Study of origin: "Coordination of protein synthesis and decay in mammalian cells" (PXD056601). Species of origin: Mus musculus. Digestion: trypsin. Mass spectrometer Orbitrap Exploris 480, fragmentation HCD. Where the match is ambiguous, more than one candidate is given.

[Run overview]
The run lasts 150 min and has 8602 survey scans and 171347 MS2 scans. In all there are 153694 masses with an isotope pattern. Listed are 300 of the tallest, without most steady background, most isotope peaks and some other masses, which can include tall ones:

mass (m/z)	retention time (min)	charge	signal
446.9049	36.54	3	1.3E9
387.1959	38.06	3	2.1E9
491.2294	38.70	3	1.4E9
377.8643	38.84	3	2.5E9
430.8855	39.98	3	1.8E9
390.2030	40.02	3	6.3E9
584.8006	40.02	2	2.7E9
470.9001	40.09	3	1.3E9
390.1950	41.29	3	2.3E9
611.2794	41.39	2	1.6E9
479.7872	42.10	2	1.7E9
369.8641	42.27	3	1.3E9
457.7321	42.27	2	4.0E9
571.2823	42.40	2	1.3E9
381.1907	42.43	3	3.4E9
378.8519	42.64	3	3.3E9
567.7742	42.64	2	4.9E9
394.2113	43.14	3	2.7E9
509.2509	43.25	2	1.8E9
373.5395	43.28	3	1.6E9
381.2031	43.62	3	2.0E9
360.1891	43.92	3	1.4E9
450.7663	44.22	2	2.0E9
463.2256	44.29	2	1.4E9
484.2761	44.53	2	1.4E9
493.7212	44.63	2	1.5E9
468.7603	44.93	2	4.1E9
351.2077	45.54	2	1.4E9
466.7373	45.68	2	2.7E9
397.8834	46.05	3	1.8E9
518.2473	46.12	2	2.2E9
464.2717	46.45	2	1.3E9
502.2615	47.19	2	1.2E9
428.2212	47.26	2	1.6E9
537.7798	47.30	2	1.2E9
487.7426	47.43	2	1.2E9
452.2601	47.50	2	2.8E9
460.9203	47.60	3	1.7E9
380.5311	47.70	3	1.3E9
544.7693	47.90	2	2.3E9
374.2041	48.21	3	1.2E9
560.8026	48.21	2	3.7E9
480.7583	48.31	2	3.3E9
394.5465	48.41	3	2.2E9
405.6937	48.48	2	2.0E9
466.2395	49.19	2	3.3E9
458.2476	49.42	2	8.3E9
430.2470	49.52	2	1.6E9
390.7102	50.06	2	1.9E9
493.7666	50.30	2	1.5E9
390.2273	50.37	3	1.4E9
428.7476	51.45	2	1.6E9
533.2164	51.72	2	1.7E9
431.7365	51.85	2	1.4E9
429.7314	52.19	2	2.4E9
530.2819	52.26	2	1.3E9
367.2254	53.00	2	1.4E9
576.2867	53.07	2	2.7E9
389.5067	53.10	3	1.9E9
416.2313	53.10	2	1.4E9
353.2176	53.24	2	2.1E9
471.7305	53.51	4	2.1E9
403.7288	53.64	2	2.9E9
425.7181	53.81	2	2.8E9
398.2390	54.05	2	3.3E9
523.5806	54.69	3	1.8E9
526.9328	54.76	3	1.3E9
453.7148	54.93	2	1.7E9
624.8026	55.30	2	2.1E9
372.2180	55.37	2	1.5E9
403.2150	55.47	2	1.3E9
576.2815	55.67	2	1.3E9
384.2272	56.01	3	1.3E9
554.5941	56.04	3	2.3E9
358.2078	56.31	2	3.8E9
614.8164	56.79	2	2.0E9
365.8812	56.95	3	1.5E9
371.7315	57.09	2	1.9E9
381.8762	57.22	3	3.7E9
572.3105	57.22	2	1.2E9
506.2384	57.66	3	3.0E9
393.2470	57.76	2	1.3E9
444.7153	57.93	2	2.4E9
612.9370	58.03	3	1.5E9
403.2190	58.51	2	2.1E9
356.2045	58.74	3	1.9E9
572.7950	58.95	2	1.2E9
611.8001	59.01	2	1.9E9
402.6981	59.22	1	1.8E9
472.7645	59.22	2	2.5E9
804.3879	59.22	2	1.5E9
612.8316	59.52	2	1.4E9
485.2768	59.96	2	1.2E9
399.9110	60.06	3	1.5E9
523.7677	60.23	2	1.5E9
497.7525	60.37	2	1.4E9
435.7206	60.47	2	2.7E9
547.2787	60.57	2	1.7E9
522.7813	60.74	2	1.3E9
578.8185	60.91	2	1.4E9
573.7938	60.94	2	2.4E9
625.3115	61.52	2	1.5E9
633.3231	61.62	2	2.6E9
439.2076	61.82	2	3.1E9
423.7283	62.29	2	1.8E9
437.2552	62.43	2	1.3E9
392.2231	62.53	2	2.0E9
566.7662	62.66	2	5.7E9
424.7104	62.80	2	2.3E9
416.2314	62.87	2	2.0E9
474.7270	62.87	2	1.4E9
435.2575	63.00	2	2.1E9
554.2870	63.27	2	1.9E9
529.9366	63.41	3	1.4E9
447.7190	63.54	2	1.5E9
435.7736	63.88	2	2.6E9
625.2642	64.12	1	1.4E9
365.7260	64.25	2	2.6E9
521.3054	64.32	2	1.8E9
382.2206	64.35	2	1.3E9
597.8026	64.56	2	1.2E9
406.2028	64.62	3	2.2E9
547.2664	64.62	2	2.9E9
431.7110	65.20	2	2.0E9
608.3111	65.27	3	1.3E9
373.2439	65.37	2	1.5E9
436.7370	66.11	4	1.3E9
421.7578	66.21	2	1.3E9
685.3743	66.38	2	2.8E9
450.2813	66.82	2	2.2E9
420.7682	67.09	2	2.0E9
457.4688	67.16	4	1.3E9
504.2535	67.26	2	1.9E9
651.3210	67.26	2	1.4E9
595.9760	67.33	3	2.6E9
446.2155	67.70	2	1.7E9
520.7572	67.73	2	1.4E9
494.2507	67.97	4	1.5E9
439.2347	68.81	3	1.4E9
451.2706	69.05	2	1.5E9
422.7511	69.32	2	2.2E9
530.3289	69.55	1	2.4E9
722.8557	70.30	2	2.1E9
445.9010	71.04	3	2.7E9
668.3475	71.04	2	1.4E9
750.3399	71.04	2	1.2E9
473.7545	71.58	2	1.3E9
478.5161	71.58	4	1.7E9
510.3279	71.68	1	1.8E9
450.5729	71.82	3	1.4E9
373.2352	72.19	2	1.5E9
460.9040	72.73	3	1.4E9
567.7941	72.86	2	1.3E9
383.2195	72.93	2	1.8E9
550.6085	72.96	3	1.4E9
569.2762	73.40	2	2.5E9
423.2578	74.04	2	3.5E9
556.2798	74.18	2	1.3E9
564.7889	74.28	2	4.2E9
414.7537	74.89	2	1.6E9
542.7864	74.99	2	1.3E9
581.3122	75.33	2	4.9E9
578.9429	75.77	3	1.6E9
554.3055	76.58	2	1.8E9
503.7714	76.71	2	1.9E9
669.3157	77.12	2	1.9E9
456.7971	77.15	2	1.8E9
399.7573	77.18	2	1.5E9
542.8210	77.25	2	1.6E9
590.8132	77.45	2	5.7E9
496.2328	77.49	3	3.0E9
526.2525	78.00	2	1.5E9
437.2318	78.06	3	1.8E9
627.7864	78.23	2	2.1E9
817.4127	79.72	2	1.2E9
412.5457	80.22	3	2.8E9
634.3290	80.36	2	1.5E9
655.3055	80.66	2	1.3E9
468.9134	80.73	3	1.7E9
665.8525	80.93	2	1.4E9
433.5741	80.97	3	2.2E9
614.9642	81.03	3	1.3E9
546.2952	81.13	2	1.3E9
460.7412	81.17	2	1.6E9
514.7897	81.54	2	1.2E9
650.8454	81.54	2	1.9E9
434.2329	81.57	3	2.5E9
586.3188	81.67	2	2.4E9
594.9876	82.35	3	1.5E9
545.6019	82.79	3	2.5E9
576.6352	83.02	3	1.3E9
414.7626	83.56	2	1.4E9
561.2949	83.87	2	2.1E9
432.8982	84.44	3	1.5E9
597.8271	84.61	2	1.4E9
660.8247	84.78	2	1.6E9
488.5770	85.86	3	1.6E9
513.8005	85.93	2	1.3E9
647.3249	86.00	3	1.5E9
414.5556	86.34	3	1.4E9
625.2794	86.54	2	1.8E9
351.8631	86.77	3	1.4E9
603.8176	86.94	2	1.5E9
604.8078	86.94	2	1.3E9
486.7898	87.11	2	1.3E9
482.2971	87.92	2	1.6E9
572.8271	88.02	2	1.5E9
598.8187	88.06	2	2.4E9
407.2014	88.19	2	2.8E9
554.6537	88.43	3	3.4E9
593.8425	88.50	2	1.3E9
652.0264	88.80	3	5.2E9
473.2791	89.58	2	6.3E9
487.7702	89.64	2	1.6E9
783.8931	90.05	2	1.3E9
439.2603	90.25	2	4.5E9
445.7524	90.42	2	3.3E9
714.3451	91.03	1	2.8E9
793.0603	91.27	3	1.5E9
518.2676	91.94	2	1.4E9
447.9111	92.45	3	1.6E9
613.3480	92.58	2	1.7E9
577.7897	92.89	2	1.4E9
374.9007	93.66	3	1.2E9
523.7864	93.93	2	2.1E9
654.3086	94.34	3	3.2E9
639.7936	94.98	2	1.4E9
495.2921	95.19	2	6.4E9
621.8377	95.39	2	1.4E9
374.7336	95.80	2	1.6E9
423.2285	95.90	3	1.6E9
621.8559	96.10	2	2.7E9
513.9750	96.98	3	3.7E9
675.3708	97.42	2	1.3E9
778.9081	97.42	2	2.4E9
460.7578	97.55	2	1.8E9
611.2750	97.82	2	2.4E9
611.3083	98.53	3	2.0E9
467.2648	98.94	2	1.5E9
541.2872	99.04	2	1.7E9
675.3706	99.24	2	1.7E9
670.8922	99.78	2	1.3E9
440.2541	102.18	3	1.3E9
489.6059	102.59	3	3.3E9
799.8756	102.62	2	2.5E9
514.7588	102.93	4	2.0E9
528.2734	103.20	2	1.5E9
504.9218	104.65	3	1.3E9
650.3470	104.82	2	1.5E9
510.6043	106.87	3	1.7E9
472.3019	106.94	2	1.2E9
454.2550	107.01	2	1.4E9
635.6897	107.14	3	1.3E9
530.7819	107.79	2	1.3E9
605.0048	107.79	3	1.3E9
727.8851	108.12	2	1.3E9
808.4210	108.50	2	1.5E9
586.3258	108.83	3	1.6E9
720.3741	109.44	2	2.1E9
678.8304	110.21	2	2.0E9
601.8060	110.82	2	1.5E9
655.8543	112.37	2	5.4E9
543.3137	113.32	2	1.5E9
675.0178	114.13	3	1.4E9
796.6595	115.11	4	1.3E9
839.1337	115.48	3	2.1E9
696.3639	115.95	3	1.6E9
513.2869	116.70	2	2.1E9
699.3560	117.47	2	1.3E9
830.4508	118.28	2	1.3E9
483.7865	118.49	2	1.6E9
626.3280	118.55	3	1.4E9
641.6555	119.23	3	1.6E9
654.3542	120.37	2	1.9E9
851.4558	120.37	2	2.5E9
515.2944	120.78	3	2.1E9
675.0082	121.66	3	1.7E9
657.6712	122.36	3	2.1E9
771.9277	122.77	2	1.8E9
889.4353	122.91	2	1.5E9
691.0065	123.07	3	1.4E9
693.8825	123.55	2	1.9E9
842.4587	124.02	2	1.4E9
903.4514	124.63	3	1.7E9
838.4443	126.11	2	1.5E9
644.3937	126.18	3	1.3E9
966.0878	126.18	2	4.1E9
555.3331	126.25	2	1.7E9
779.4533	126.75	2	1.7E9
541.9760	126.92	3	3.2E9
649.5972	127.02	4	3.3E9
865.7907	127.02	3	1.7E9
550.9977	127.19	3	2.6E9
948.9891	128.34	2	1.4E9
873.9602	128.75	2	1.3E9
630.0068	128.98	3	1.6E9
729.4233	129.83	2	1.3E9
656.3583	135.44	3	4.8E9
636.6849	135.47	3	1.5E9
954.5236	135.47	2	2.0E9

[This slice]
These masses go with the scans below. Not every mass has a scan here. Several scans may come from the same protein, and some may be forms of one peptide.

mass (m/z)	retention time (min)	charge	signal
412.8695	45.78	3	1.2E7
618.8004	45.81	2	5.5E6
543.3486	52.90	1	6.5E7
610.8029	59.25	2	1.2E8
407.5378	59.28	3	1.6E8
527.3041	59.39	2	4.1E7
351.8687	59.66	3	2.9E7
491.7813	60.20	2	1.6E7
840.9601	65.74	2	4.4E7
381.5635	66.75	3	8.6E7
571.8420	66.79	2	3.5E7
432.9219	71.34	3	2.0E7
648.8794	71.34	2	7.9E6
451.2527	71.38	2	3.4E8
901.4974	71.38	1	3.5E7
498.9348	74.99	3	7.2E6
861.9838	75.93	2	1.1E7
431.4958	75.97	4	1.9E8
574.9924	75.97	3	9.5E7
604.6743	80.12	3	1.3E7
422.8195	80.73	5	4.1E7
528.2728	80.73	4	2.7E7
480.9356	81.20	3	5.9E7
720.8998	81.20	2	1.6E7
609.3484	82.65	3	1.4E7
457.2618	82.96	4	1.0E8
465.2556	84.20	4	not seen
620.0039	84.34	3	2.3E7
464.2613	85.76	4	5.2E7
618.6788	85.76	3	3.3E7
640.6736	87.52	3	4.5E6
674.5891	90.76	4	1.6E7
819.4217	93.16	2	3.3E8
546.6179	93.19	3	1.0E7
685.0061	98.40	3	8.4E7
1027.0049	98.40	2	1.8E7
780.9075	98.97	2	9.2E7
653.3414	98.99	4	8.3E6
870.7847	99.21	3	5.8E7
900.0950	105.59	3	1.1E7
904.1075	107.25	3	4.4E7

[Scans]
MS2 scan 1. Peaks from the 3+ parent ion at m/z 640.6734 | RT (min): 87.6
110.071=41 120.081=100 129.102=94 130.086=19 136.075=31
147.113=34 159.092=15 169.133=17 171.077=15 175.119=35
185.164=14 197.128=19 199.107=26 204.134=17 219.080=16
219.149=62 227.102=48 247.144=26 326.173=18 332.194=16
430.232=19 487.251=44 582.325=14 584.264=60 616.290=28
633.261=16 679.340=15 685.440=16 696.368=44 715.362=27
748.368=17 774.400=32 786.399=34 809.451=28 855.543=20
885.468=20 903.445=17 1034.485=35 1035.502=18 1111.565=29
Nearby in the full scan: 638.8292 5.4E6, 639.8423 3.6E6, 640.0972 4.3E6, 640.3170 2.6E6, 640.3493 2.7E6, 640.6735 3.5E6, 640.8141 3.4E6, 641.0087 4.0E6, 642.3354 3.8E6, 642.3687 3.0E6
Likeliest peptide: GPKLDANIPEVAVEGPEGK (99%)
Source protein: AHNAK nucleoprotein (Ahnak, E9Q616)
Fragment assignments:
129.102,y1-H2O
130.086,y1-NH3
147.113,y1
204.134,y2
247.144,b5-H2O(2+)
326.173,PEV internal
430.232,y4
487.251,y5
582.325,b6
616.290,y6
679.340,b7-NH3
696.368,b7
715.362,y7
786.399,y8
809.451,b8
885.468,y9
1111.565,y11

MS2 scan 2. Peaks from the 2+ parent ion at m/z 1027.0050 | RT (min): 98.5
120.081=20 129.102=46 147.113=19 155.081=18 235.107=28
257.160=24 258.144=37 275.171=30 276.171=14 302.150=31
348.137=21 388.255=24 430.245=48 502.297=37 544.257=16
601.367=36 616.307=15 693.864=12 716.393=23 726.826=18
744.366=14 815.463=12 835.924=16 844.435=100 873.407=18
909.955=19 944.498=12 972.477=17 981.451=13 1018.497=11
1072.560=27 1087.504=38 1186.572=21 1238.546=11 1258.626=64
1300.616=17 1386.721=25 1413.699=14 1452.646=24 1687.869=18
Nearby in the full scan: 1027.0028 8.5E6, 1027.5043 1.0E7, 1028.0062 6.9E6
Likeliest peptide: FSMPGFKGEGAEVDVNLQK (99%)
Source protein: AHNAK nucleoprotein (Ahnak, E9Q616)
Fragment assignments:
120.081,imm. F
129.102,y1-H2O
147.113,y1
155.081,PG internal
235.107,b2
257.160,y2-H2O
258.144,y2-NH3
275.171,y2
276.171,FK internal
302.150,PGF internal
348.137,b3-H2O
388.255,y3
430.245,PGFK internal
502.297,y4
601.367,y5
616.307,PGFKGE internal
693.864,y13(2+)
716.393,y6
726.826,b14(2+)
815.463,y7
835.924,y16-NH3(2+)
844.435,y16(2+)
909.955,y17(2+)
944.498,y8
981.451,b9
1018.497,precursor-NH3(2+)
1072.560,y10
1238.546,b12
1258.626,y12
1386.721,y13
1452.646,b14
1687.869,y16

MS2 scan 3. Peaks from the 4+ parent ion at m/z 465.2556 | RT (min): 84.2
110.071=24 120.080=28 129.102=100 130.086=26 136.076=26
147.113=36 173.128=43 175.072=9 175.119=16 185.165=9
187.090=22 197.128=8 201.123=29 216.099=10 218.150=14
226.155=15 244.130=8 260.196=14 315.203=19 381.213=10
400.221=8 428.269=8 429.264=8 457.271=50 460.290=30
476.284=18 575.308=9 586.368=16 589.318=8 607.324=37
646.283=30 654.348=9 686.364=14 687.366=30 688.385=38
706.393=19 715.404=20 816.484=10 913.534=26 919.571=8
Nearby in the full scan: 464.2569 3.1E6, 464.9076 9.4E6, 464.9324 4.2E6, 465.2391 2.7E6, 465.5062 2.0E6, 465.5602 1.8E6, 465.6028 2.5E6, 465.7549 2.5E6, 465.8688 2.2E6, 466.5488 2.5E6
Likeliest peptide: VKGDMDVTVPKLEGELK (99%)
Source protein: AHNAK nucleoprotein (Ahnak, E9Q616)
Fragment assignments:
129.102,y1-H2O
130.086,y1-NH3
147.113,y1
260.196,y2
400.221,b4
457.271,y8(2+)
575.308,y5
646.283,b6
654.348,PKLEGE internal
688.385,y6
816.484,y7
913.534,y8

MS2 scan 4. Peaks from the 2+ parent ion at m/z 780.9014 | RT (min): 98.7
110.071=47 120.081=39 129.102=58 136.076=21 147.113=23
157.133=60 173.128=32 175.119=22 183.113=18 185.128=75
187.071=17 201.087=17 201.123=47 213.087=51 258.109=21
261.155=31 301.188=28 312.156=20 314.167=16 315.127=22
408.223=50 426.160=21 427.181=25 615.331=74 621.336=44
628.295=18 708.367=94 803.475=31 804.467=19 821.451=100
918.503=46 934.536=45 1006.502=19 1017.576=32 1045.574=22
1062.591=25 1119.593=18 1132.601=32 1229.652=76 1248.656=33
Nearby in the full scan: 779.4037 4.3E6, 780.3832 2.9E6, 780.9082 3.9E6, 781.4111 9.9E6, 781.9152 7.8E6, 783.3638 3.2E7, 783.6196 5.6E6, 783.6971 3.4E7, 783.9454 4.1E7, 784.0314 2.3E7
Likeliest peptide: ISMPDVDLNFKGPK (45%) / none of these (55%)
Source protein: AHNAK nucleoprotein (Ahnak, E9Q616), if the peptide is right
Fragment assignments:
120.081,imm. F
129.102,y1-H2O
147.113,y1
173.128,a2
183.113,b2-H2O
201.123,b2
301.188,y3
312.156,PDV internal
427.181,PDVD internal
615.331,y11(2+)
803.475,y7
918.503,y8
1017.576,y9
1132.601,y10
1229.652,y11

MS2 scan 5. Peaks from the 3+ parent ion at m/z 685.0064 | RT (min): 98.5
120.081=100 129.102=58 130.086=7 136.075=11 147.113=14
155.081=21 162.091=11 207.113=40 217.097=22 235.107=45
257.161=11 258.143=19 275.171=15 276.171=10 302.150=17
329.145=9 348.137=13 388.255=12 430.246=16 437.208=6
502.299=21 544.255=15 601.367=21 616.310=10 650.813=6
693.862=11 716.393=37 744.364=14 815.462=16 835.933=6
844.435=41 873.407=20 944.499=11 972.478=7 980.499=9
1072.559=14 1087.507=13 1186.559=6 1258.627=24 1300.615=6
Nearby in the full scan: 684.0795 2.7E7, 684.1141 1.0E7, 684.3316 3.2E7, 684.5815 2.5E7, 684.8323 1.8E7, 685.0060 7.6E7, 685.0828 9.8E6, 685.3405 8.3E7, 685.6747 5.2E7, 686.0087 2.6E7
Same neutral mass as scan 2, in a different charge state and at about the same time. Recurring here: that scan's y5, y6, y7, y8, y10, y12, y13(2+) and y16(2+).
Likeliest peptide: FSMPGFKGEGAEVDVNLQK (99%)
Source protein: AHNAK nucleoprotein (Ahnak, E9Q616)
Fragment assignments:
120.081,imm. F
129.102,y1-H2O
130.086,y1-NH3
147.113,y1
155.081,PG internal
207.113,a2
217.097,b2-H2O
235.107,b2
257.161,y2-H2O
258.143,y2-NH3
275.171,y2
276.171,FK internal
302.150,PGF internal
329.145,DVN internal
348.137,b3-H2O
388.255,y3
430.246,PGFK internal
502.299,y4
601.367,y5
616.310,PGFKGE internal
693.862,y13(2+)
716.393,y6
815.462,y7
844.435,y16(2+)
944.499,y8
1072.559,y10
1258.627,y12

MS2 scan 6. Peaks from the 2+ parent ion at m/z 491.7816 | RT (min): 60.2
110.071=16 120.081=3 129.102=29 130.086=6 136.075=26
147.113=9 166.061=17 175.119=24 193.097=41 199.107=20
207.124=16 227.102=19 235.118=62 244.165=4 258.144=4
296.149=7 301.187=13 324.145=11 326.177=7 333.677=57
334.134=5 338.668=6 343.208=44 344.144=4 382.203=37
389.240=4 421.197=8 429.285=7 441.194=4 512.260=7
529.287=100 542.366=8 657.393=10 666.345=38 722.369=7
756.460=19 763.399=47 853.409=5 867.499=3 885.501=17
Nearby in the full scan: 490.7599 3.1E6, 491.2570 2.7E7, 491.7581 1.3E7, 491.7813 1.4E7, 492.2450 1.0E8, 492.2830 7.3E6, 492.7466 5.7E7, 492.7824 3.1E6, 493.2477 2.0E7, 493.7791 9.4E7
Likeliest peptide: PEVDIKGPK (99%)
Source protein: AHNAK nucleoprotein (Ahnak, E9Q616)
Fragment assignments:
129.102,y1-H2O
130.086,y1-NH3
147.113,y1
199.107,a2
227.102,b2
244.165,y2
301.187,y3
429.285,y4
441.194,b4
542.366,y5
657.393,y6
722.369,b7-NH3
756.460,y7
867.499,y8-H2O
885.501,y8

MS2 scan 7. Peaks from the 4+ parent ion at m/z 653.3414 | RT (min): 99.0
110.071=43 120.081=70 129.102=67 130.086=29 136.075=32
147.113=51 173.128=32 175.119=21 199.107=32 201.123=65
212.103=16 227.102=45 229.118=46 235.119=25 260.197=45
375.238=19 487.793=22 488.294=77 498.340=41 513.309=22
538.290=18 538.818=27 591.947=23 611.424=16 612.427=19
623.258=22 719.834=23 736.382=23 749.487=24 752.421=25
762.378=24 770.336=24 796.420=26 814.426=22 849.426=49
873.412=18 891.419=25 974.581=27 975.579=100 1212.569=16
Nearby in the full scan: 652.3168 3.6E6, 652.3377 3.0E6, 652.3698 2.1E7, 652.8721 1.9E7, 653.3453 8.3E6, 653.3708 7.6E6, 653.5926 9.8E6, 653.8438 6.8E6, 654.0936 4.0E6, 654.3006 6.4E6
Likeliest peptide: LKGEIDASVPEMEADLRGPQVDIK (90%)
Source protein: AHNAK nucleoprotein (Ahnak, E9Q616)
Fragment assignments:
129.102,y1-H2O
130.086,y1-NH3
147.113,y1
260.197,y2
513.309,y9(2+)
736.382,y13(2+)
796.420,b8-H2O
814.426,b8
849.426,y15(2+)

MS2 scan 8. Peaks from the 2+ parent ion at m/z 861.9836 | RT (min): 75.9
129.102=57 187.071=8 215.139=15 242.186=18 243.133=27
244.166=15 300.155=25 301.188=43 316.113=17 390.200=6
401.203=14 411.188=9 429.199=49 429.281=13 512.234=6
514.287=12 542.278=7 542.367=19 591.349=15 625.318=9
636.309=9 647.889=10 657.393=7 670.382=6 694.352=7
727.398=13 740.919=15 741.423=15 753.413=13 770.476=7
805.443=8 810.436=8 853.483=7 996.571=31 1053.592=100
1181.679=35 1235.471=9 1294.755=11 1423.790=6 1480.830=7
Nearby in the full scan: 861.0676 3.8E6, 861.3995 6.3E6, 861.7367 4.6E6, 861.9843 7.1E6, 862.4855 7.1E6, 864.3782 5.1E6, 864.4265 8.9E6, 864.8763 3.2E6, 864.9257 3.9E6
Likeliest peptide: IEGELKGPELDLKGPK (99%)
Source protein: AHNAK nucleoprotein (Ahnak, E9Q616)
Fragment assignments:
129.102,y1-H2O
187.071,EG internal
215.139,a2
242.186,LK internal
243.133,b2
244.166,y2
300.155,b3
301.188,y3
316.113,EGE internal
401.203,a4
411.188,b4-H2O
429.199,b4
429.281,y4
514.287,a5
542.278,b5
542.367,y5
591.349,y11(2+)
647.889,y12(2+)
657.393,y6
670.382,b6
727.398,b7
740.919,y14(2+)
741.423,y14(2+) M+1
770.476,y7
805.443,y15(2+)
853.483,precursor-NH3(2+)
996.571,y9
1053.592,y10
1181.679,y11
1294.755,y12
1480.830,y14

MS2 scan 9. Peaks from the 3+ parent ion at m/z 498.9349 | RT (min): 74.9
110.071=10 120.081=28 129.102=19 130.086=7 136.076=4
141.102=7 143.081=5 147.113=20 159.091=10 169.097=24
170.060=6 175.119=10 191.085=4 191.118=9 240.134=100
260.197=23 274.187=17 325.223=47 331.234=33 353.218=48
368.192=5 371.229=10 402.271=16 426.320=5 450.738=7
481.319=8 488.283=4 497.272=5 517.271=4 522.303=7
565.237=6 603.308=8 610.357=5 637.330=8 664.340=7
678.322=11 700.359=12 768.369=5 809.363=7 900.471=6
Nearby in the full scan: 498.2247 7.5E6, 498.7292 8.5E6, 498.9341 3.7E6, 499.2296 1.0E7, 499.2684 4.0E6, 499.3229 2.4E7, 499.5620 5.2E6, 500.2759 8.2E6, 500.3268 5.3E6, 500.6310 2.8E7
Likeliest peptide: GPKVDINAPDVDVR (99%)
Source protein: AHNAK nucleoprotein (Ahnak, E9Q616)
Fragment assignments:
175.119,y1
240.134,b5-H2O(2+)
274.187,y2
325.223,PKV internal
488.283,y4
497.272,b5
603.308,y5
610.357,b6
700.359,y6

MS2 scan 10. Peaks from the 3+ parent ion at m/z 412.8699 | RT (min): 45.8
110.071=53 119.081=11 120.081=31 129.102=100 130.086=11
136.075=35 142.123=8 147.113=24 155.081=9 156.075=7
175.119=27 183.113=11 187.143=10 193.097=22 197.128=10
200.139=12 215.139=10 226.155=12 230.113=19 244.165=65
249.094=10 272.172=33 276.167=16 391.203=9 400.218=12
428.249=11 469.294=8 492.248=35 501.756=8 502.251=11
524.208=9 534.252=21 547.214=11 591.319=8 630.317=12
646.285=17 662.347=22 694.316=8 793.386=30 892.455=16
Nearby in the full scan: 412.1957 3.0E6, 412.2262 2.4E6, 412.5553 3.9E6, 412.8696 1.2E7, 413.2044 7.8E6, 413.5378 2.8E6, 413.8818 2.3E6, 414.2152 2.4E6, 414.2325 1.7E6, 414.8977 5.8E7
Likeliest peptide: VKGDMDVTM[Oxidation]PK (99%)
Source protein: AHNAK nucleoprotein (Ahnak, E9Q616)
Fragment assignments:
129.102,y1-H2O
130.086,y1-NH3
147.113,y1
226.155,y2-H2O
244.165,y2
391.203,y3
400.218,b4
428.249,y4-CH4SO
492.248,y4
591.319,y5
646.285,b6

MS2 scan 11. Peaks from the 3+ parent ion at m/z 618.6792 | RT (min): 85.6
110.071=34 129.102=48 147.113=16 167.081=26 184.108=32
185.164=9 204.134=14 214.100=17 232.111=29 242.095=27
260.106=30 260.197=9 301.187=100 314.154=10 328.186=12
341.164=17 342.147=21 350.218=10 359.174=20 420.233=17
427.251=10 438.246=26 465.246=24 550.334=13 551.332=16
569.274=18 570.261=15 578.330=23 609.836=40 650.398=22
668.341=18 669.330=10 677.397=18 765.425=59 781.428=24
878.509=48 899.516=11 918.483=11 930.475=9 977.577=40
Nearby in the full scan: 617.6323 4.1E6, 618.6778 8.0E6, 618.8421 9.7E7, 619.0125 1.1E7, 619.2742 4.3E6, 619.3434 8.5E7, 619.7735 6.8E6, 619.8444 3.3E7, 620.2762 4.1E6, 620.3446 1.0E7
Likeliest peptide: IKGEVDVDVPKLEGDLK (60%) / none of these (40%)
Source protein: AHNAK nucleoprotein (Ahnak, E9Q616), if the peptide is right
Fragment assignments:
129.102,y1-H2O
147.113,y1
260.197,y2
899.516,y8
Further peaks fit a co-eluting peptide: QMVIDVLHPGK, 2+, precursor 618.84. Ions: y2 204.134, b2 260.106, y3 301.187, b3 359.174, y4 438.246, y5 551.332, y6 650.398, y7 765.425, y8 878.509, y9 977.577

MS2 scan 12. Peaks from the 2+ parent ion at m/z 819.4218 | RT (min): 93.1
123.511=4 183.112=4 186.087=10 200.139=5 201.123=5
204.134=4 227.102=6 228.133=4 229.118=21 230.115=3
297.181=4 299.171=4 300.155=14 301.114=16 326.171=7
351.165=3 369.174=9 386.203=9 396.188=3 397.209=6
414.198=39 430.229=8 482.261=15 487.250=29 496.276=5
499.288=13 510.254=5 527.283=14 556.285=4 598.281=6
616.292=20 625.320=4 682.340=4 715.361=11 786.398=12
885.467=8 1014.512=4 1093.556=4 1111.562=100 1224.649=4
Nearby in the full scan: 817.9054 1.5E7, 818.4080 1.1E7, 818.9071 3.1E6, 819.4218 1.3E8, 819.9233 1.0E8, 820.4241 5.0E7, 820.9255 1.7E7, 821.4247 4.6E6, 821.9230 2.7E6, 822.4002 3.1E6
Against scan 1, the neutral mass is about 282.17 Da lighter. Shared peaks include that scan's y2, y4, y5, y6, y7, y8, y9 and y11. Shifted by that mass: scan 1's b6 to 300.155 (b3 here), b7 to 414.198 (b4 here), b8 to 527.283 (b5 here).
Likeliest peptide: LDANIPEVAVEGPEGK (99%)
Source protein: AHNAK nucleoprotein (Ahnak, E9Q616)
Fragment assignments:
186.087,AN internal
200.139,NI-CO internal
201.123,a2
204.134,y2
227.102,PE internal
228.133,NI internal
229.118,b2
299.171,ANI internal
300.155,b3
301.114,DAN internal
326.171,PEV internal
386.203,a4
396.188,b4-H2O
397.209,PEVA internal
414.198,b4
430.229,y4
487.250,y5
496.276,PEVAV internal
499.288,a5
510.254,b5-NH3
527.283,b5
556.285,y11(2+)
598.281,y6-H2O
616.292,y6
625.320,PEVAVE internal
715.361,y7
786.398,y8
885.467,y9
1014.512,y10
1093.556,y11-H2O
1111.562,y11
1224.649,y12

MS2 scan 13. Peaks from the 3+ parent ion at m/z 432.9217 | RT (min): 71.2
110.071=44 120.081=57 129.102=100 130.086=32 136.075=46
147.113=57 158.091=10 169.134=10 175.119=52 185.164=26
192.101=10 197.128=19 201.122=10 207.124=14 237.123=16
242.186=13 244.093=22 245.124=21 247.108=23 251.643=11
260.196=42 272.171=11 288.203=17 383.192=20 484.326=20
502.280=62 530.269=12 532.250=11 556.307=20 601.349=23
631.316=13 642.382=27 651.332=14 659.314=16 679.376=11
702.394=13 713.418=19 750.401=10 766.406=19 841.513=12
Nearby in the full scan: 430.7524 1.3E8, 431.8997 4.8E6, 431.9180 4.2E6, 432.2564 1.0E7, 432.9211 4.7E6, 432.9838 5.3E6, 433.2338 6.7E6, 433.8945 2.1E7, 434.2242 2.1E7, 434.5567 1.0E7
Likeliest peptide: VGGEIKAPAVDIK (90%)
Source protein: AHNAK nucleoprotein (Ahnak, E9Q616)
Fragment assignments:
129.102,a2
130.086,y1-NH3
147.113,y1
242.186,y2-H2O
244.093,GGE internal
260.196,y2
383.192,PAVD internal
642.382,y6
713.418,y7
841.513,y8

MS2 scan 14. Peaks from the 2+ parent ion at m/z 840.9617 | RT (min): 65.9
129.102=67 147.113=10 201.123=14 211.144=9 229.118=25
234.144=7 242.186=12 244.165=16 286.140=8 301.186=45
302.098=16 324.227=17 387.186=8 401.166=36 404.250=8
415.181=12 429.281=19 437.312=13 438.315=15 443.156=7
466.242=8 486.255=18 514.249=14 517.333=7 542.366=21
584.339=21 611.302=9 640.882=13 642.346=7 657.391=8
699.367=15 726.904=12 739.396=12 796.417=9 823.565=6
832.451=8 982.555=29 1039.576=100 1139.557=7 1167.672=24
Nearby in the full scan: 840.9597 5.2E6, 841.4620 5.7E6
Likeliest peptide: VEGDIKGPEVDIKGPK (40%) / VEGDLKGPEVDIKGPK (40%) / VEGDLKGPDIDIKGPK (20%)
Source protein: AHNAK nucleoprotein (Ahnak, E9Q616), if the peptide is right
Fragment assignments (top candidate):
129.102,y1-H2O
147.113,y1
201.123,a2
229.118,b2
242.186,IK internal
244.165,y2
286.140,b3
301.186,y3
302.098,EGD internal
401.166,b4
415.181,EGDI internal
429.281,y4
486.255,a5
514.249,b5
542.366,y5
584.339,y11(2+)
640.882,y12(2+)
642.346,b6
657.391,y6
699.367,b7
726.904,y14(2+)
796.417,b8
832.451,precursor-NH3(2+)
982.555,y9
1039.576,y10
1139.557,b11
1167.672,y11

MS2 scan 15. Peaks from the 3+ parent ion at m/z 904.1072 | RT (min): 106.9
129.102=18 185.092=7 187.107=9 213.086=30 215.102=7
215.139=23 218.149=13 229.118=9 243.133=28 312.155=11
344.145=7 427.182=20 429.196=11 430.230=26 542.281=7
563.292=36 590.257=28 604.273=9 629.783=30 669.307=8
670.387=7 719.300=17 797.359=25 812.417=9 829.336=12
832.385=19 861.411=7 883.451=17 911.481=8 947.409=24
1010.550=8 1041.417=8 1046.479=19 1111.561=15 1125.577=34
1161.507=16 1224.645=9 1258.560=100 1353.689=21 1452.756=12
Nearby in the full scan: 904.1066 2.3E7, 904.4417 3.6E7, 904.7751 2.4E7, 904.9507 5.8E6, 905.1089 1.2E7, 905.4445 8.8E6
Likeliest peptide: LEGELKGPSVDVEVPDVDLEC[Carbamidomethyl]PDAK (99%)
Source protein: AHNAK nucleoprotein (Ahnak, E9Q616)
Fragment assignments:
129.102,y1-H2O
185.092,PS internal
187.107,SV internal
213.086,PD internal
215.102,VD internal
215.139,a2
218.149,y2
229.118,VE internal
243.133,b2
312.155,VPD internal
344.145,DVE internal
427.182,PDVD internal
429.196,b4
430.230,y4
542.281,b5
563.292,b11(2+)
590.257,y5
629.783,y11(2+)
669.307,PDVDLE internal
719.300,y6
832.385,y7
911.481,b9
947.409,y8
1010.550,b10
1046.479,y9
1125.577,b11
1161.507,y10
1224.645,b12
1258.560,y11
1353.689,b13
1452.756,b14

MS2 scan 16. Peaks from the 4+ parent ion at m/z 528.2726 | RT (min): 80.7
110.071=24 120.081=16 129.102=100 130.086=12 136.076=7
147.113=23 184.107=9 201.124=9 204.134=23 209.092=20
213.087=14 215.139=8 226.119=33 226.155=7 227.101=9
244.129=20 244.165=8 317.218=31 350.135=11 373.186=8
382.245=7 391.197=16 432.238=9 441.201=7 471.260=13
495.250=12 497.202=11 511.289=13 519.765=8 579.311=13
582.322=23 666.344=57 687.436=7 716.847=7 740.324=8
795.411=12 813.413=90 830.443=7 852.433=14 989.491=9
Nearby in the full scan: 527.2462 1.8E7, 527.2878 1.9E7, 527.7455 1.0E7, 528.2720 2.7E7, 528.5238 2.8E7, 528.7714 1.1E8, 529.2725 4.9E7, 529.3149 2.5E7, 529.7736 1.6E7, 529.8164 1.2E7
Likeliest peptide: GPKVEAPDVEVHGPDWHLK (90%)
Source protein: AHNAK nucleoprotein (Ahnak, E9Q616)
Fragment assignments:
110.071,imm. H
129.102,y1-H2O
130.086,y1-NH3
147.113,y1
382.245,b4
495.250,y8(2+)
511.289,b5
582.322,b6
795.411,y6
852.433,y7
989.491,y8
Further peaks fit a co-eluting peptide: DKFSFDLGK, 2+, precursor 528.77. Ions: y2 204.134, b2 244.129, y3 317.218, b3 391.197, y5 579.311, y6 666.344, b6 740.324, y7 813.413

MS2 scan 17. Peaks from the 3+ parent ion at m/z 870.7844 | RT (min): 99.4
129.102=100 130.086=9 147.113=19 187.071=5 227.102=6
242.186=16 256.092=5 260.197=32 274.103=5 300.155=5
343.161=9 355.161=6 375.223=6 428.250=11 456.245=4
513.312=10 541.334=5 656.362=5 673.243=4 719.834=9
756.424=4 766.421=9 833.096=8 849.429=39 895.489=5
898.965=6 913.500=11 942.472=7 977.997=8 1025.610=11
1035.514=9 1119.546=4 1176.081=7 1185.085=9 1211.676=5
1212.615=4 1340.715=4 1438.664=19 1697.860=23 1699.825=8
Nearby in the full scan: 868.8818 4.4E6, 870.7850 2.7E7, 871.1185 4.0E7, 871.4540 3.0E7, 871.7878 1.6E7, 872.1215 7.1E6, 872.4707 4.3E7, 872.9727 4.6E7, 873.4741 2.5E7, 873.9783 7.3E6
Same neutral mass as scan 7, at another charge and at about the same time. Shared peaks include scan 7's y1, y2, y9(2+) and y15(2+).
Likeliest peptide: LKGEIDASVPEMEADLRGPQVDIK (99%)
Source protein: AHNAK nucleoprotein (Ahnak, E9Q616)
Fragment assignments:
129.102,y1-H2O
130.086,y1-NH3
147.113,y1
187.071,GE internal
227.102,PE internal
242.186,b2
256.092,DAS-H2O internal
260.197,y2
274.103,DAS internal
300.155,GEI internal
343.161,QVD internal
375.223,y3
428.250,b4
456.245,QVDI internal
513.312,y9(2+)
541.334,b5
656.362,b6
756.424,y7
833.096,y23(3+)
849.429,y15(2+)
895.489,b9-H2O
898.965,y16(2+)
913.500,b9
942.472,y17(2+)
977.997,y18(2+)
1025.610,y9
1035.514,y19(2+)
1176.081,b22(2+)
1185.085,y22(2+)
1211.676,y11
1340.715,y12
1697.860,y15

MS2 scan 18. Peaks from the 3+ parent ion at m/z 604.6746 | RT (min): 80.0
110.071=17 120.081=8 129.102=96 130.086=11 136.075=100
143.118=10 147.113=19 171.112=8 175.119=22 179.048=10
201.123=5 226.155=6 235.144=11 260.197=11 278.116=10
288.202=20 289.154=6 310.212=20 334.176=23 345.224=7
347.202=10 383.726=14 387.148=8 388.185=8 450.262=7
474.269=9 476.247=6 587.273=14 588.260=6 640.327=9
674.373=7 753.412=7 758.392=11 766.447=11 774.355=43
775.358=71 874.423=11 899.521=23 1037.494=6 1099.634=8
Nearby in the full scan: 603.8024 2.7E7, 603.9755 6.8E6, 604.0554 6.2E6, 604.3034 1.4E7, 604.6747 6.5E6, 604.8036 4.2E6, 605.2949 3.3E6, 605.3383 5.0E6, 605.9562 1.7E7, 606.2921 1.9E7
Likeliest peptide: VKGDVDVSLPKVEGEIK (90%)
Source protein: AHNAK nucleoprotein (Ahnak, E9Q616)
Fragment assignments:
129.102,y1-H2O
130.086,y1-NH3
147.113,y1
260.197,y2
450.262,y8(2+)
674.373,y6
899.521,y8
1099.634,y10

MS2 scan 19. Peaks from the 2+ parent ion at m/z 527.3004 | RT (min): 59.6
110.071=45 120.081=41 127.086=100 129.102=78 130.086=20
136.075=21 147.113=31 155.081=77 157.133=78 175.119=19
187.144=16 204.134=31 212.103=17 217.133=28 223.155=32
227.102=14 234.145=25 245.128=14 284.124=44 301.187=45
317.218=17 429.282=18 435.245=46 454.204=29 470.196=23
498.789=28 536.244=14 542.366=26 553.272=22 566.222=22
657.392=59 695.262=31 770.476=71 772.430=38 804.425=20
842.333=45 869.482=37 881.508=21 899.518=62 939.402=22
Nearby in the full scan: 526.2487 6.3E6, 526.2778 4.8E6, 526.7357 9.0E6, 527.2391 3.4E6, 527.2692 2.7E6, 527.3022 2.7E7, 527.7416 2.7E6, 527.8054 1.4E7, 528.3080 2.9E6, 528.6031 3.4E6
Against scan 8, this peptide measures about 669.37 Da lighter. Recurring here: that scan's y3, y4, y5, y6 and y7.
Likeliest peptide: GPELDLKGPK (98%)
Source protein: AHNAK nucleoprotein (Ahnak, E9Q616)
Fragment assignments:
127.086,a2
129.102,y1-H2O
130.086,y1-NH3
147.113,y1
155.081,b2
227.102,PE internal
284.124,b3
301.187,y3
429.282,y4
498.789,y9(2+)
542.366,y5
657.392,y6
770.476,y7
881.508,y8-H2O
899.518,y8

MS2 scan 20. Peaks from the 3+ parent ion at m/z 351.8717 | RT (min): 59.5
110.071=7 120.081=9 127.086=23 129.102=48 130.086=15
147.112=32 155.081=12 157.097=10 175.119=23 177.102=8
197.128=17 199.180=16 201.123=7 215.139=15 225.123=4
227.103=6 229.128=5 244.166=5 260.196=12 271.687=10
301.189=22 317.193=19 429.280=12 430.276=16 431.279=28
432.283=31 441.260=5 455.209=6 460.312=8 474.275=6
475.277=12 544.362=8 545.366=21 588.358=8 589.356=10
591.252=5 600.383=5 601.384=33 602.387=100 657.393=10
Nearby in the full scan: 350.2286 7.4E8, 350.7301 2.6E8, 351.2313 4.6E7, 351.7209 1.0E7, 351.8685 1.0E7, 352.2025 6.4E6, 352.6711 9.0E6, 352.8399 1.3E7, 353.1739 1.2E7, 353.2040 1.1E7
Same neutral mass as scan 19, at another charge and at about the same time. Shared peaks include that scan's b2, y1, y3, y4 and y6.
Likeliest peptide: GPELDLKGPK (90%)
Source protein: AHNAK nucleoprotein (Ahnak, E9Q616)
Fragment assignments:
127.086,a2
129.102,y1-H2O
130.086,y1-NH3
147.112,y1
155.081,b2
244.166,y2
271.687,y5(2+)
301.189,y3
429.280,y4
441.260,y8-H2O(2+)
657.393,y6

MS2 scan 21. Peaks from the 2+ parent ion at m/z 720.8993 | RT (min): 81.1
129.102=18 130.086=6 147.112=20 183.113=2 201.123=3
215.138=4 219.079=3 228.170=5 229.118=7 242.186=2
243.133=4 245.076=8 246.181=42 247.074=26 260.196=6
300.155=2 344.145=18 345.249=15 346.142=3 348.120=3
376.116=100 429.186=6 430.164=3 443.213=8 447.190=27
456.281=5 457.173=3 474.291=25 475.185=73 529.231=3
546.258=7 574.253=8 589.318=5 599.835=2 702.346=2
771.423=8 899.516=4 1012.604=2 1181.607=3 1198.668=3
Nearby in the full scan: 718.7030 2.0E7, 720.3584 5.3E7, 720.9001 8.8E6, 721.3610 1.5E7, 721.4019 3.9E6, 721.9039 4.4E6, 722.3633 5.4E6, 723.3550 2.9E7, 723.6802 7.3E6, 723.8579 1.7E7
Compared with scan 8, this peptide measures about 282.17 Da lighter. Shared peaks include that scan's b2 and b3. Shifted by that mass: that scan's y4 to 147.112 (y1 here), y5 to 260.196 (y2 here), y10 to 771.423 (y7 here), y11 to 899.516 (y8 here), y12 to 1012.604 (y9 here).
Likeliest peptide: IEGELKGPELDLK (90%)
Source protein: AHNAK nucleoprotein (Ahnak, E9Q616)
Fragment assignments:
129.102,y1-H2O
130.086,y1-NH3
147.112,y1
215.138,a2
242.186,y2-H2O
243.133,b2
260.196,y2
300.155,b3
599.835,y11(2+)
771.423,y7
899.516,y8
1012.604,y9
1181.607,b11
1198.668,y11

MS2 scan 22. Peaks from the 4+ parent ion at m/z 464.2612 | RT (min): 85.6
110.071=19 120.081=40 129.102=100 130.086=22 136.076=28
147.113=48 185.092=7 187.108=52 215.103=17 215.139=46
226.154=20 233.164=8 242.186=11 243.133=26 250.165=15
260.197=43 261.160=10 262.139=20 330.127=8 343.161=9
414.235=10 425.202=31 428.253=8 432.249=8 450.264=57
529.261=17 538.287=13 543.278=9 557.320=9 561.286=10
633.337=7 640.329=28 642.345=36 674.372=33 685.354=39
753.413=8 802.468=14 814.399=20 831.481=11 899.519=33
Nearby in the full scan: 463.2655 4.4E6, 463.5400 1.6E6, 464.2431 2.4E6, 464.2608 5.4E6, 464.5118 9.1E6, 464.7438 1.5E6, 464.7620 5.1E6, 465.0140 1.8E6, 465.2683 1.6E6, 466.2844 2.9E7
Likeliest peptide: IKGEVDVDVPKLEGDLK (99%)
Source protein: AHNAK nucleoprotein (Ahnak, E9Q616)
Fragment assignments:
129.102,y1-H2O
130.086,y1-NH3
147.113,y1
242.186,b2
260.197,y2
414.235,y4-H2O
428.253,b4
432.249,y4
450.264,y8(2+)
538.287,y15(3+)
543.278,y5-H2O
561.286,y5
640.329,PKLEGD internal
642.345,b6
674.372,y6
802.468,y7
899.519,y8

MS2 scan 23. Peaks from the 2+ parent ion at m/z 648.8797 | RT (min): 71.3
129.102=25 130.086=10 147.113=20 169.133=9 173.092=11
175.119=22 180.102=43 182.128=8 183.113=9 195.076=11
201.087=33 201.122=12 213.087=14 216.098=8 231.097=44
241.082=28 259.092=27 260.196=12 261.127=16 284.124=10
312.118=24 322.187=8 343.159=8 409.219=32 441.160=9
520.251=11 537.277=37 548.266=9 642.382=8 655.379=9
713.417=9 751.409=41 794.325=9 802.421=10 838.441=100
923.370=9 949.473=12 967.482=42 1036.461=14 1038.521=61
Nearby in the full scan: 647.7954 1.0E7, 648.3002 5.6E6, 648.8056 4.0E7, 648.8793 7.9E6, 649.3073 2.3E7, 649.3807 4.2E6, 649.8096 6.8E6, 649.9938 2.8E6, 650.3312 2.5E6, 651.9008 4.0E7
Same neutral mass as scan 13, in a different charge state and at about the same time. Recurring here: scan 13's y1, y2, y6 and y7.
Likeliest peptide: VGGEIKAPAVDIK (90%)
Source protein: AHNAK nucleoprotein (Ahnak, E9Q616)
Fragment assignments:
129.102,a2
130.086,y1-NH3
147.113,y1
260.196,y2
343.159,b4
642.382,y6
655.379,b7
713.417,y7
Further peaks fit a co-eluting peptide: EEAESTLQSFR, 2+, precursor 648.81. Ions: y1 175.119, b2 259.092, y2 322.187, y3 409.219, y4 537.277, y6 751.409, y7 838.441, y8 967.482, y9 1038.521

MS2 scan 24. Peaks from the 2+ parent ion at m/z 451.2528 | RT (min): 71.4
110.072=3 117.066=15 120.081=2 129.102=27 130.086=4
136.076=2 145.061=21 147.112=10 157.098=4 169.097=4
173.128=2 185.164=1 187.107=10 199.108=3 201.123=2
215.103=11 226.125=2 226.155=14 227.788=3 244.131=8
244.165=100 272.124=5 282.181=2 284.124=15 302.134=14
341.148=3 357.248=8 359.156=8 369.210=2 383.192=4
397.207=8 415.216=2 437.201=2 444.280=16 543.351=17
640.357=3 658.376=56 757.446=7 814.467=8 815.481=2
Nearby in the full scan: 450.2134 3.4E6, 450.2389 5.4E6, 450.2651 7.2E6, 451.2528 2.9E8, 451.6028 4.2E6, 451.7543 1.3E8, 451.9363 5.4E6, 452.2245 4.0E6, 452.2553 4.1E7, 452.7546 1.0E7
Likeliest peptide: SGVDVSLPK (99%)
Source protein: AHNAK nucleoprotein (Ahnak, E9Q616)
Fragment assignments:
117.066,a2
129.102,y1-H2O
130.086,y1-NH3
145.061,b2
147.112,y1
157.098,GV internal
169.097,VS-H2O internal
173.128,SL-CO internal
187.107,VS internal
201.123,SL internal
215.103,VD internal
226.155,y2-H2O
244.131,b3
244.165,y2
272.124,GVD internal
284.124,DVS-H2O internal
302.134,DVS internal
341.148,b4-H2O
357.248,y3
359.156,b4
415.216,DVSL internal
444.280,y4
543.351,y5
658.376,y6
757.446,y7
814.467,y8

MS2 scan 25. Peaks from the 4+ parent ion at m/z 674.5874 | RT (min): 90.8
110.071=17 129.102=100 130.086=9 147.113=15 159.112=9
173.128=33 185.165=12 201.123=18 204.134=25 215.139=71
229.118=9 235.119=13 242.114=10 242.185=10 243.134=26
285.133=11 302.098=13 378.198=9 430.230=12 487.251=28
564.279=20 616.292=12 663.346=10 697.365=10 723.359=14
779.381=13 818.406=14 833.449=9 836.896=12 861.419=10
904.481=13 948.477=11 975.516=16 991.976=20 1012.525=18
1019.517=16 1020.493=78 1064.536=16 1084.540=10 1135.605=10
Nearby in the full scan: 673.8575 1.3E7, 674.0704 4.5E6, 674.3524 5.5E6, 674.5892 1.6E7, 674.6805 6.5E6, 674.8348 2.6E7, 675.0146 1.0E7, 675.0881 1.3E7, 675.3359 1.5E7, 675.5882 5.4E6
Likeliest peptide: LEGDLKGPNVDMSRPDIEIEGPEGK (99%)
Source protein: AHNAK nucleoprotein (Ahnak, E9Q616)
Fragment assignments:
129.102,y1-H2O
130.086,y1-NH3
147.113,y1
204.134,y2
215.139,a2
229.118,DL internal
242.185,LK internal
243.134,b2
302.098,EGD internal
430.230,y4
487.251,y5
616.292,y6
723.359,y20(3+)
779.381,y14(2+)
818.406,y23(3+)
836.896,y15(2+)
861.419,y24(3+)
991.976,y18(2+)
1020.493,y19(2+)
1084.540,y20(2+)
Further peaks fit a co-eluting peptide: SIQADGLVWGSSK, 2+, precursor 674.35. Ions: b2 201.123, y4 378.198, y5 564.279, y6 663.346, y8 833.449, y9 948.477, y10 1019.517

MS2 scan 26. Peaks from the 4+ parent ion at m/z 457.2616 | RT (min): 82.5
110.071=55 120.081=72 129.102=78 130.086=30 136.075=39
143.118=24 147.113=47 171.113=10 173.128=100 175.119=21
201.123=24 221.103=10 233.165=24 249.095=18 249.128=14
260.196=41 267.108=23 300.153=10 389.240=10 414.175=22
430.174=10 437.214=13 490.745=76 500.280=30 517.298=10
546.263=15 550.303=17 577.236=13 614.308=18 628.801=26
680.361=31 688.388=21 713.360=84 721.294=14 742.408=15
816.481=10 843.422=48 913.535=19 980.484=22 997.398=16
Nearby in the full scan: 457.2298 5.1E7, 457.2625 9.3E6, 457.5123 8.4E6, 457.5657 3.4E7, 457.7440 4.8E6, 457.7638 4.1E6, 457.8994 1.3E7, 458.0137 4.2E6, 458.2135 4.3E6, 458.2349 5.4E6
Likeliest peptide: VKGDVDVTVPKLEGELK (90%)
Source protein: AHNAK nucleoprotein (Ahnak, E9Q616)
Fragment assignments:
129.102,y1-H2O
130.086,y1-NH3
147.113,y1
260.196,y2
389.240,y3
614.308,b6
688.388,y6
816.481,y7
913.535,y8

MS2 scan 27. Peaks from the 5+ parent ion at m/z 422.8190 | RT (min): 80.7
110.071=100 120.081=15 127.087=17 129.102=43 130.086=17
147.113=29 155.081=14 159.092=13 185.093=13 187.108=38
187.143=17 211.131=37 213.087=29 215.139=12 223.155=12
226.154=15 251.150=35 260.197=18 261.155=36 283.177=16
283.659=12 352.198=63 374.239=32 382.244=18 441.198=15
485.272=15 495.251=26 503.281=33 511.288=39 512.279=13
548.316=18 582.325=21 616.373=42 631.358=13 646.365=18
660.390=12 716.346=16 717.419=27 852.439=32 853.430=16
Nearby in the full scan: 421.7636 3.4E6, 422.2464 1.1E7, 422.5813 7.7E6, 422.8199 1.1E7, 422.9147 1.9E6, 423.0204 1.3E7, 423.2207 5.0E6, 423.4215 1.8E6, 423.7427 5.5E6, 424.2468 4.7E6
Same neutral mass as scan 16, in a different charge state and at about the same time. Recurring here: that scan's b4, b5, b6, y1, y7 and y8(2+).
Likeliest peptide: GPKVEAPDVEVHGPDWHLK (99%)
Source protein: AHNAK nucleoprotein (Ahnak, E9Q616)
Fragment assignments:
110.071,imm. H
127.087,a2
129.102,y1-H2O
130.086,y1-NH3
147.113,y1
155.081,b2
159.092,imm. W
260.197,y2
283.177,b3
283.659,y4-NH3(2+)
382.244,b4
441.198,PDVE internal
495.251,y8(2+)
511.288,b5
582.325,b6
852.439,y7
Further peaks fit a co-eluting peptide: HLTPVTLELGGK, 3+, precursor 422.25. Ions: b2 251.150, y3 261.155, b3 352.198, y4 374.239, y5 503.281, b5 548.316, y7 717.419

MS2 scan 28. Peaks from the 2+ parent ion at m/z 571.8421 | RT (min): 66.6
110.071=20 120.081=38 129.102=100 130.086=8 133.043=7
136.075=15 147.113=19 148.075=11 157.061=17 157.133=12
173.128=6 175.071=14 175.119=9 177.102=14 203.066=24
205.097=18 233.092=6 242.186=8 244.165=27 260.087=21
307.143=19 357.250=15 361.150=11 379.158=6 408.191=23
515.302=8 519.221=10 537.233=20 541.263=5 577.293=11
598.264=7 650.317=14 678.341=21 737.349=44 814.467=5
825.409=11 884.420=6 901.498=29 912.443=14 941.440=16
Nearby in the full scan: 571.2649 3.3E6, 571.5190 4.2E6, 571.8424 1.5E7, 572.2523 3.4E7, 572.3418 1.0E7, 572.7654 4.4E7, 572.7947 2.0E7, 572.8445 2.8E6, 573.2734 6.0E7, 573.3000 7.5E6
Compared with scan 24, the neutral mass is about 241.18 Da heavier. The peaks in common include that scan's y1, y2, y3 and y8.
Likeliest peptide: LKSGVDVSLPK (99%)
Source protein: AHNAK nucleoprotein (Ahnak, E9Q616)
Fragment assignments:
129.102,y1-H2O
130.086,y1-NH3
147.113,y1
242.186,b2
244.165,y2
357.250,y3
515.302,y10(2+)
814.467,y8
901.498,y9

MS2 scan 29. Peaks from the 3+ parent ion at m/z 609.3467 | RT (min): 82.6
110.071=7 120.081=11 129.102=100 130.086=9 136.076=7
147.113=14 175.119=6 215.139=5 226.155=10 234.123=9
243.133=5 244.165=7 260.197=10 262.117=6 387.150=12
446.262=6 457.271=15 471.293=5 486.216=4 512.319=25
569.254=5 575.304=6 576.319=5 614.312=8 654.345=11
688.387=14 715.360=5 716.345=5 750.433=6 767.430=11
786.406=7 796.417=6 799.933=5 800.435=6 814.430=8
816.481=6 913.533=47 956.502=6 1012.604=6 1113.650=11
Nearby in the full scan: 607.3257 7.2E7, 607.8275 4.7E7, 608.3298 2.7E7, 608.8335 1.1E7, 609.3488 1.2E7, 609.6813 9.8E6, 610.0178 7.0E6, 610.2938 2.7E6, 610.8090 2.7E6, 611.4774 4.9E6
The same neutral mass as scan 26, in a different charge state and at about the same time. Recurring here: that scan's b6, y1, y2, y6, y7 and y8.
Likeliest peptide: VKGDVDVTVPKLEGELK (99%)
Source protein: AHNAK nucleoprotein (Ahnak, E9Q616)
Fragment assignments:
129.102,y1-H2O
130.086,y1-NH3
147.113,y1
260.197,y2
387.150,GDVD internal
446.262,y4
457.271,y8(2+)
575.304,y5
576.319,y16(3+)
614.312,b6
654.345,PKLEGE internal
688.387,y6
796.417,b8-H2O
799.933,y15(2+)
800.435,y15(2+) M+1
814.430,b8
816.481,y7
913.533,y8
1012.604,y9
1113.650,y10

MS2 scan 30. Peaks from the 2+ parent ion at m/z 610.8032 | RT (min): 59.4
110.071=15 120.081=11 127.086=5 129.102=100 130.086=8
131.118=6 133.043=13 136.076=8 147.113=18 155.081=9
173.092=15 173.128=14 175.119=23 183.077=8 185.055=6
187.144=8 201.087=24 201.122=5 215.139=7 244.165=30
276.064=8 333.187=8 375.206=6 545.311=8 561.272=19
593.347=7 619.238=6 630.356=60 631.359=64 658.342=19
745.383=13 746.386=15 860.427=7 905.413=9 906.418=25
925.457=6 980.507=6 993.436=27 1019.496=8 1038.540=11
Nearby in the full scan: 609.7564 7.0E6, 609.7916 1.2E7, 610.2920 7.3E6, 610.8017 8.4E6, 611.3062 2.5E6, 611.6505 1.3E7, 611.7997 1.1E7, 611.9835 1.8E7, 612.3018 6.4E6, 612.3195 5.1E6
Relative to scan 10, this peptide measures about 16.00 Da lighter. The peaks in common include that scan's y1 and y2. Moved by the same mass: that scan's y3 to 375.206.
Likeliest peptide: VKGDMDVTMPK (99%)
Source protein: AHNAK nucleoprotein (Ahnak, E9Q616)
Fragment assignments:
129.102,y1-H2O
130.086,y1-NH3
147.113,y1
244.165,y2
375.206,y3
561.272,y10(2+)
993.436,y9

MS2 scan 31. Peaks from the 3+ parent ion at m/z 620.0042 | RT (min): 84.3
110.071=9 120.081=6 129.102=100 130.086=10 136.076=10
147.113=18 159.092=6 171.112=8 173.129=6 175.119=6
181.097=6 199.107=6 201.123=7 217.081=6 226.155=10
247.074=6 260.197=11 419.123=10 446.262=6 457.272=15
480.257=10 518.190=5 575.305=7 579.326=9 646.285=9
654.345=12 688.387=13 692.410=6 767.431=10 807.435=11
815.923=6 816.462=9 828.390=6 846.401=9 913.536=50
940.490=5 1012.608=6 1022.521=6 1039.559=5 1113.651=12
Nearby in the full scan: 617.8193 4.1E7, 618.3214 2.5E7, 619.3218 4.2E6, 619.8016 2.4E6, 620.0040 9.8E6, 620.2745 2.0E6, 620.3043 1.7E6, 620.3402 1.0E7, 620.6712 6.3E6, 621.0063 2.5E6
The same neutral mass as scan 3, in a different charge state and at about the same time. The peaks in common include that scan's b6, y1, y2, y5, y6, y8 and y8(2+).
Likeliest peptide: VKGDMDVTVPKLEGELK (99%)
Source protein: AHNAK nucleoprotein (Ahnak, E9Q616)
Fragment assignments:
129.102,y1-H2O
130.086,y1-NH3
147.113,y1
260.197,y2
419.123,GDMD internal
446.262,y4
457.272,y8(2+)
575.305,y5
646.285,b6
654.345,PKLEGE internal
688.387,y6
815.923,y15(2+)
828.390,b8-H2O
846.401,b8
913.536,y8
1012.608,y9
1113.651,y10

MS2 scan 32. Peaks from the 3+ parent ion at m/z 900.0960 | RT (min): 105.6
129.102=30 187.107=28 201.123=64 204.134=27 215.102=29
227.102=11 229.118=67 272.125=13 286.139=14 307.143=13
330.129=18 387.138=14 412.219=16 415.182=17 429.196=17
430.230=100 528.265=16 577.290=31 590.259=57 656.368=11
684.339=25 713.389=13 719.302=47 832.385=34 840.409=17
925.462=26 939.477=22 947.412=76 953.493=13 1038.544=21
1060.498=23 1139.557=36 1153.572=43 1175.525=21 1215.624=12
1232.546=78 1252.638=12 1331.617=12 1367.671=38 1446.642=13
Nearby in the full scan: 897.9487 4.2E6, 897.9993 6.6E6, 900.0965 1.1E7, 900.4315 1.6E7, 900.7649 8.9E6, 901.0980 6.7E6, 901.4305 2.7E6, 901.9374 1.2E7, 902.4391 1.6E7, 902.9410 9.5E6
Likeliest peptide: VEGELKGPEVDVDVGDIDIEC[Carbamidomethyl]PEGK (99%)
Source protein: AHNAK nucleoprotein (Ahnak, E9Q616)
Fragment assignments:
129.102,y1-H2O
187.107,y2-NH3
201.123,a2
204.134,y2
215.102,VD internal
227.102,PE internal
229.118,b2
272.125,DVG internal
286.139,b3
330.129,DVD internal
412.219,y4-H2O
415.182,b4
429.196,EGEL internal
430.230,y4
528.265,b5
577.290,b11(2+)
590.259,y5
684.339,b13(2+)
713.389,b7
719.302,y6
832.385,y7
939.477,b9
947.412,y8
1038.544,b10
1060.498,y9
1153.572,b11
1175.525,y10
1232.546,y11
1252.638,b12
1331.617,y12
1367.671,b13
1446.642,y13

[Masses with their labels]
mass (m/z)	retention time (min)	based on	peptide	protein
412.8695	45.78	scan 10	VKGDMDVTM[Oxidation]PK	Ahnak
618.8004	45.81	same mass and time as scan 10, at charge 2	VKGDMDVTM[Oxidation]PK	Ahnak
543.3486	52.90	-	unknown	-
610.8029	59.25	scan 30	VKGDMDVTMPK	Ahnak
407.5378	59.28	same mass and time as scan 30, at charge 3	VKGDMDVTMPK	Ahnak
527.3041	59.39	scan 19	GPELDLKGPK	Ahnak
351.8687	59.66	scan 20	GPELDLKGPK	Ahnak
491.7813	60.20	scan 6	PEVDIKGPK	Ahnak
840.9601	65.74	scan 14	VEGDIKGPEVDIKGPK (only a guess)	Ahnak, if the peptide is right
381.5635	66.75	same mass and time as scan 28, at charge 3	LKSGVDVSLPK	Ahnak
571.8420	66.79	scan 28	LKSGVDVSLPK	Ahnak
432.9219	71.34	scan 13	VGGEIKAPAVDIK	Ahnak
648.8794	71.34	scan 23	VGGEIKAPAVDIK	Ahnak
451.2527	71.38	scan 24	SGVDVSLPK	Ahnak
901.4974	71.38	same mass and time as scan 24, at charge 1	SGVDVSLPK	Ahnak
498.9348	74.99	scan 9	GPKVDINAPDVDVR	Ahnak
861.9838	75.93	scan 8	IEGELKGPELDLKGPK	Ahnak
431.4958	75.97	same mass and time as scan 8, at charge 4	IEGELKGPELDLKGPK	Ahnak
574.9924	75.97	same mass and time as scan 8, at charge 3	IEGELKGPELDLKGPK	Ahnak
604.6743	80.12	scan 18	VKGDVDVSLPKVEGEIK	Ahnak
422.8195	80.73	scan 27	GPKVEAPDVEVHGPDWHLK	Ahnak
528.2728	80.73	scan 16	GPKVEAPDVEVHGPDWHLK	Ahnak
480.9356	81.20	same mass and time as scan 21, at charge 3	IEGELKGPELDLK	Ahnak
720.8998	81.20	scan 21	IEGELKGPELDLK	Ahnak
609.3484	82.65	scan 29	VKGDVDVTVPKLEGELK	Ahnak
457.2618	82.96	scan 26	VKGDVDVTVPKLEGELK	Ahnak
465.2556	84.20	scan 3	VKGDMDVTVPKLEGELK	Ahnak
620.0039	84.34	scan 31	VKGDMDVTVPKLEGELK	Ahnak
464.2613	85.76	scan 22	IKGEVDVDVPKLEGDLK	Ahnak
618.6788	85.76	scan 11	IKGEVDVDVPKLEGDLK (uncertain)	Ahnak, if the peptide is right
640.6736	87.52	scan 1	GPKLDANIPEVAVEGPEGK	Ahnak
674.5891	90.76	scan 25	LEGDLKGPNVDMSRPDIEIEGPEGK	Ahnak
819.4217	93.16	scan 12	LDANIPEVAVEGPEGK	Ahnak
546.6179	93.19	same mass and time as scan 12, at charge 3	LDANIPEVAVEGPEGK	Ahnak
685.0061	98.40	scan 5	FSMPGFKGEGAEVDVNLQK	Ahnak
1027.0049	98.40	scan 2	FSMPGFKGEGAEVDVNLQK	Ahnak
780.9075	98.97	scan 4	ISMPDVDLNFKGPK (only a guess)	Ahnak, if the peptide is right
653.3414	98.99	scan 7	LKGEIDASVPEMEADLRGPQVDIK	Ahnak
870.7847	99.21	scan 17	LKGEIDASVPEMEADLRGPQVDIK	Ahnak
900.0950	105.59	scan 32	VEGELKGPEVDVDVGDIDIEC[Carbamidomethyl]PEGK	Ahnak
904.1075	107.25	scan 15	LEGELKGPSVDVEVPDVDLEC[Carbamidomethyl]PDAK	Ahnak

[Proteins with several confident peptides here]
- Scans 1, 2, 3, 5, 6, 7, 8, 9, 10, 12, 13, 15, 16, 17, 18, 19, 20, 21, 22, 23, 24, 25, 26, 27, 28, 29, 30, 31 and 32: 21 peptides of AHNAK nucleoprotein (Ahnak, E9Q616). These scans cover residues 1597-1628, 1637-1655, 1712-1747, 1779-1789, 1803-1816, 1907-1930, 1981-2016, 2115-2131, 2321-2352, 2384-2419, 2469-2477 and 2579-2595 of its 5656 residues. Scans 4, 11 and 14 may belong here too.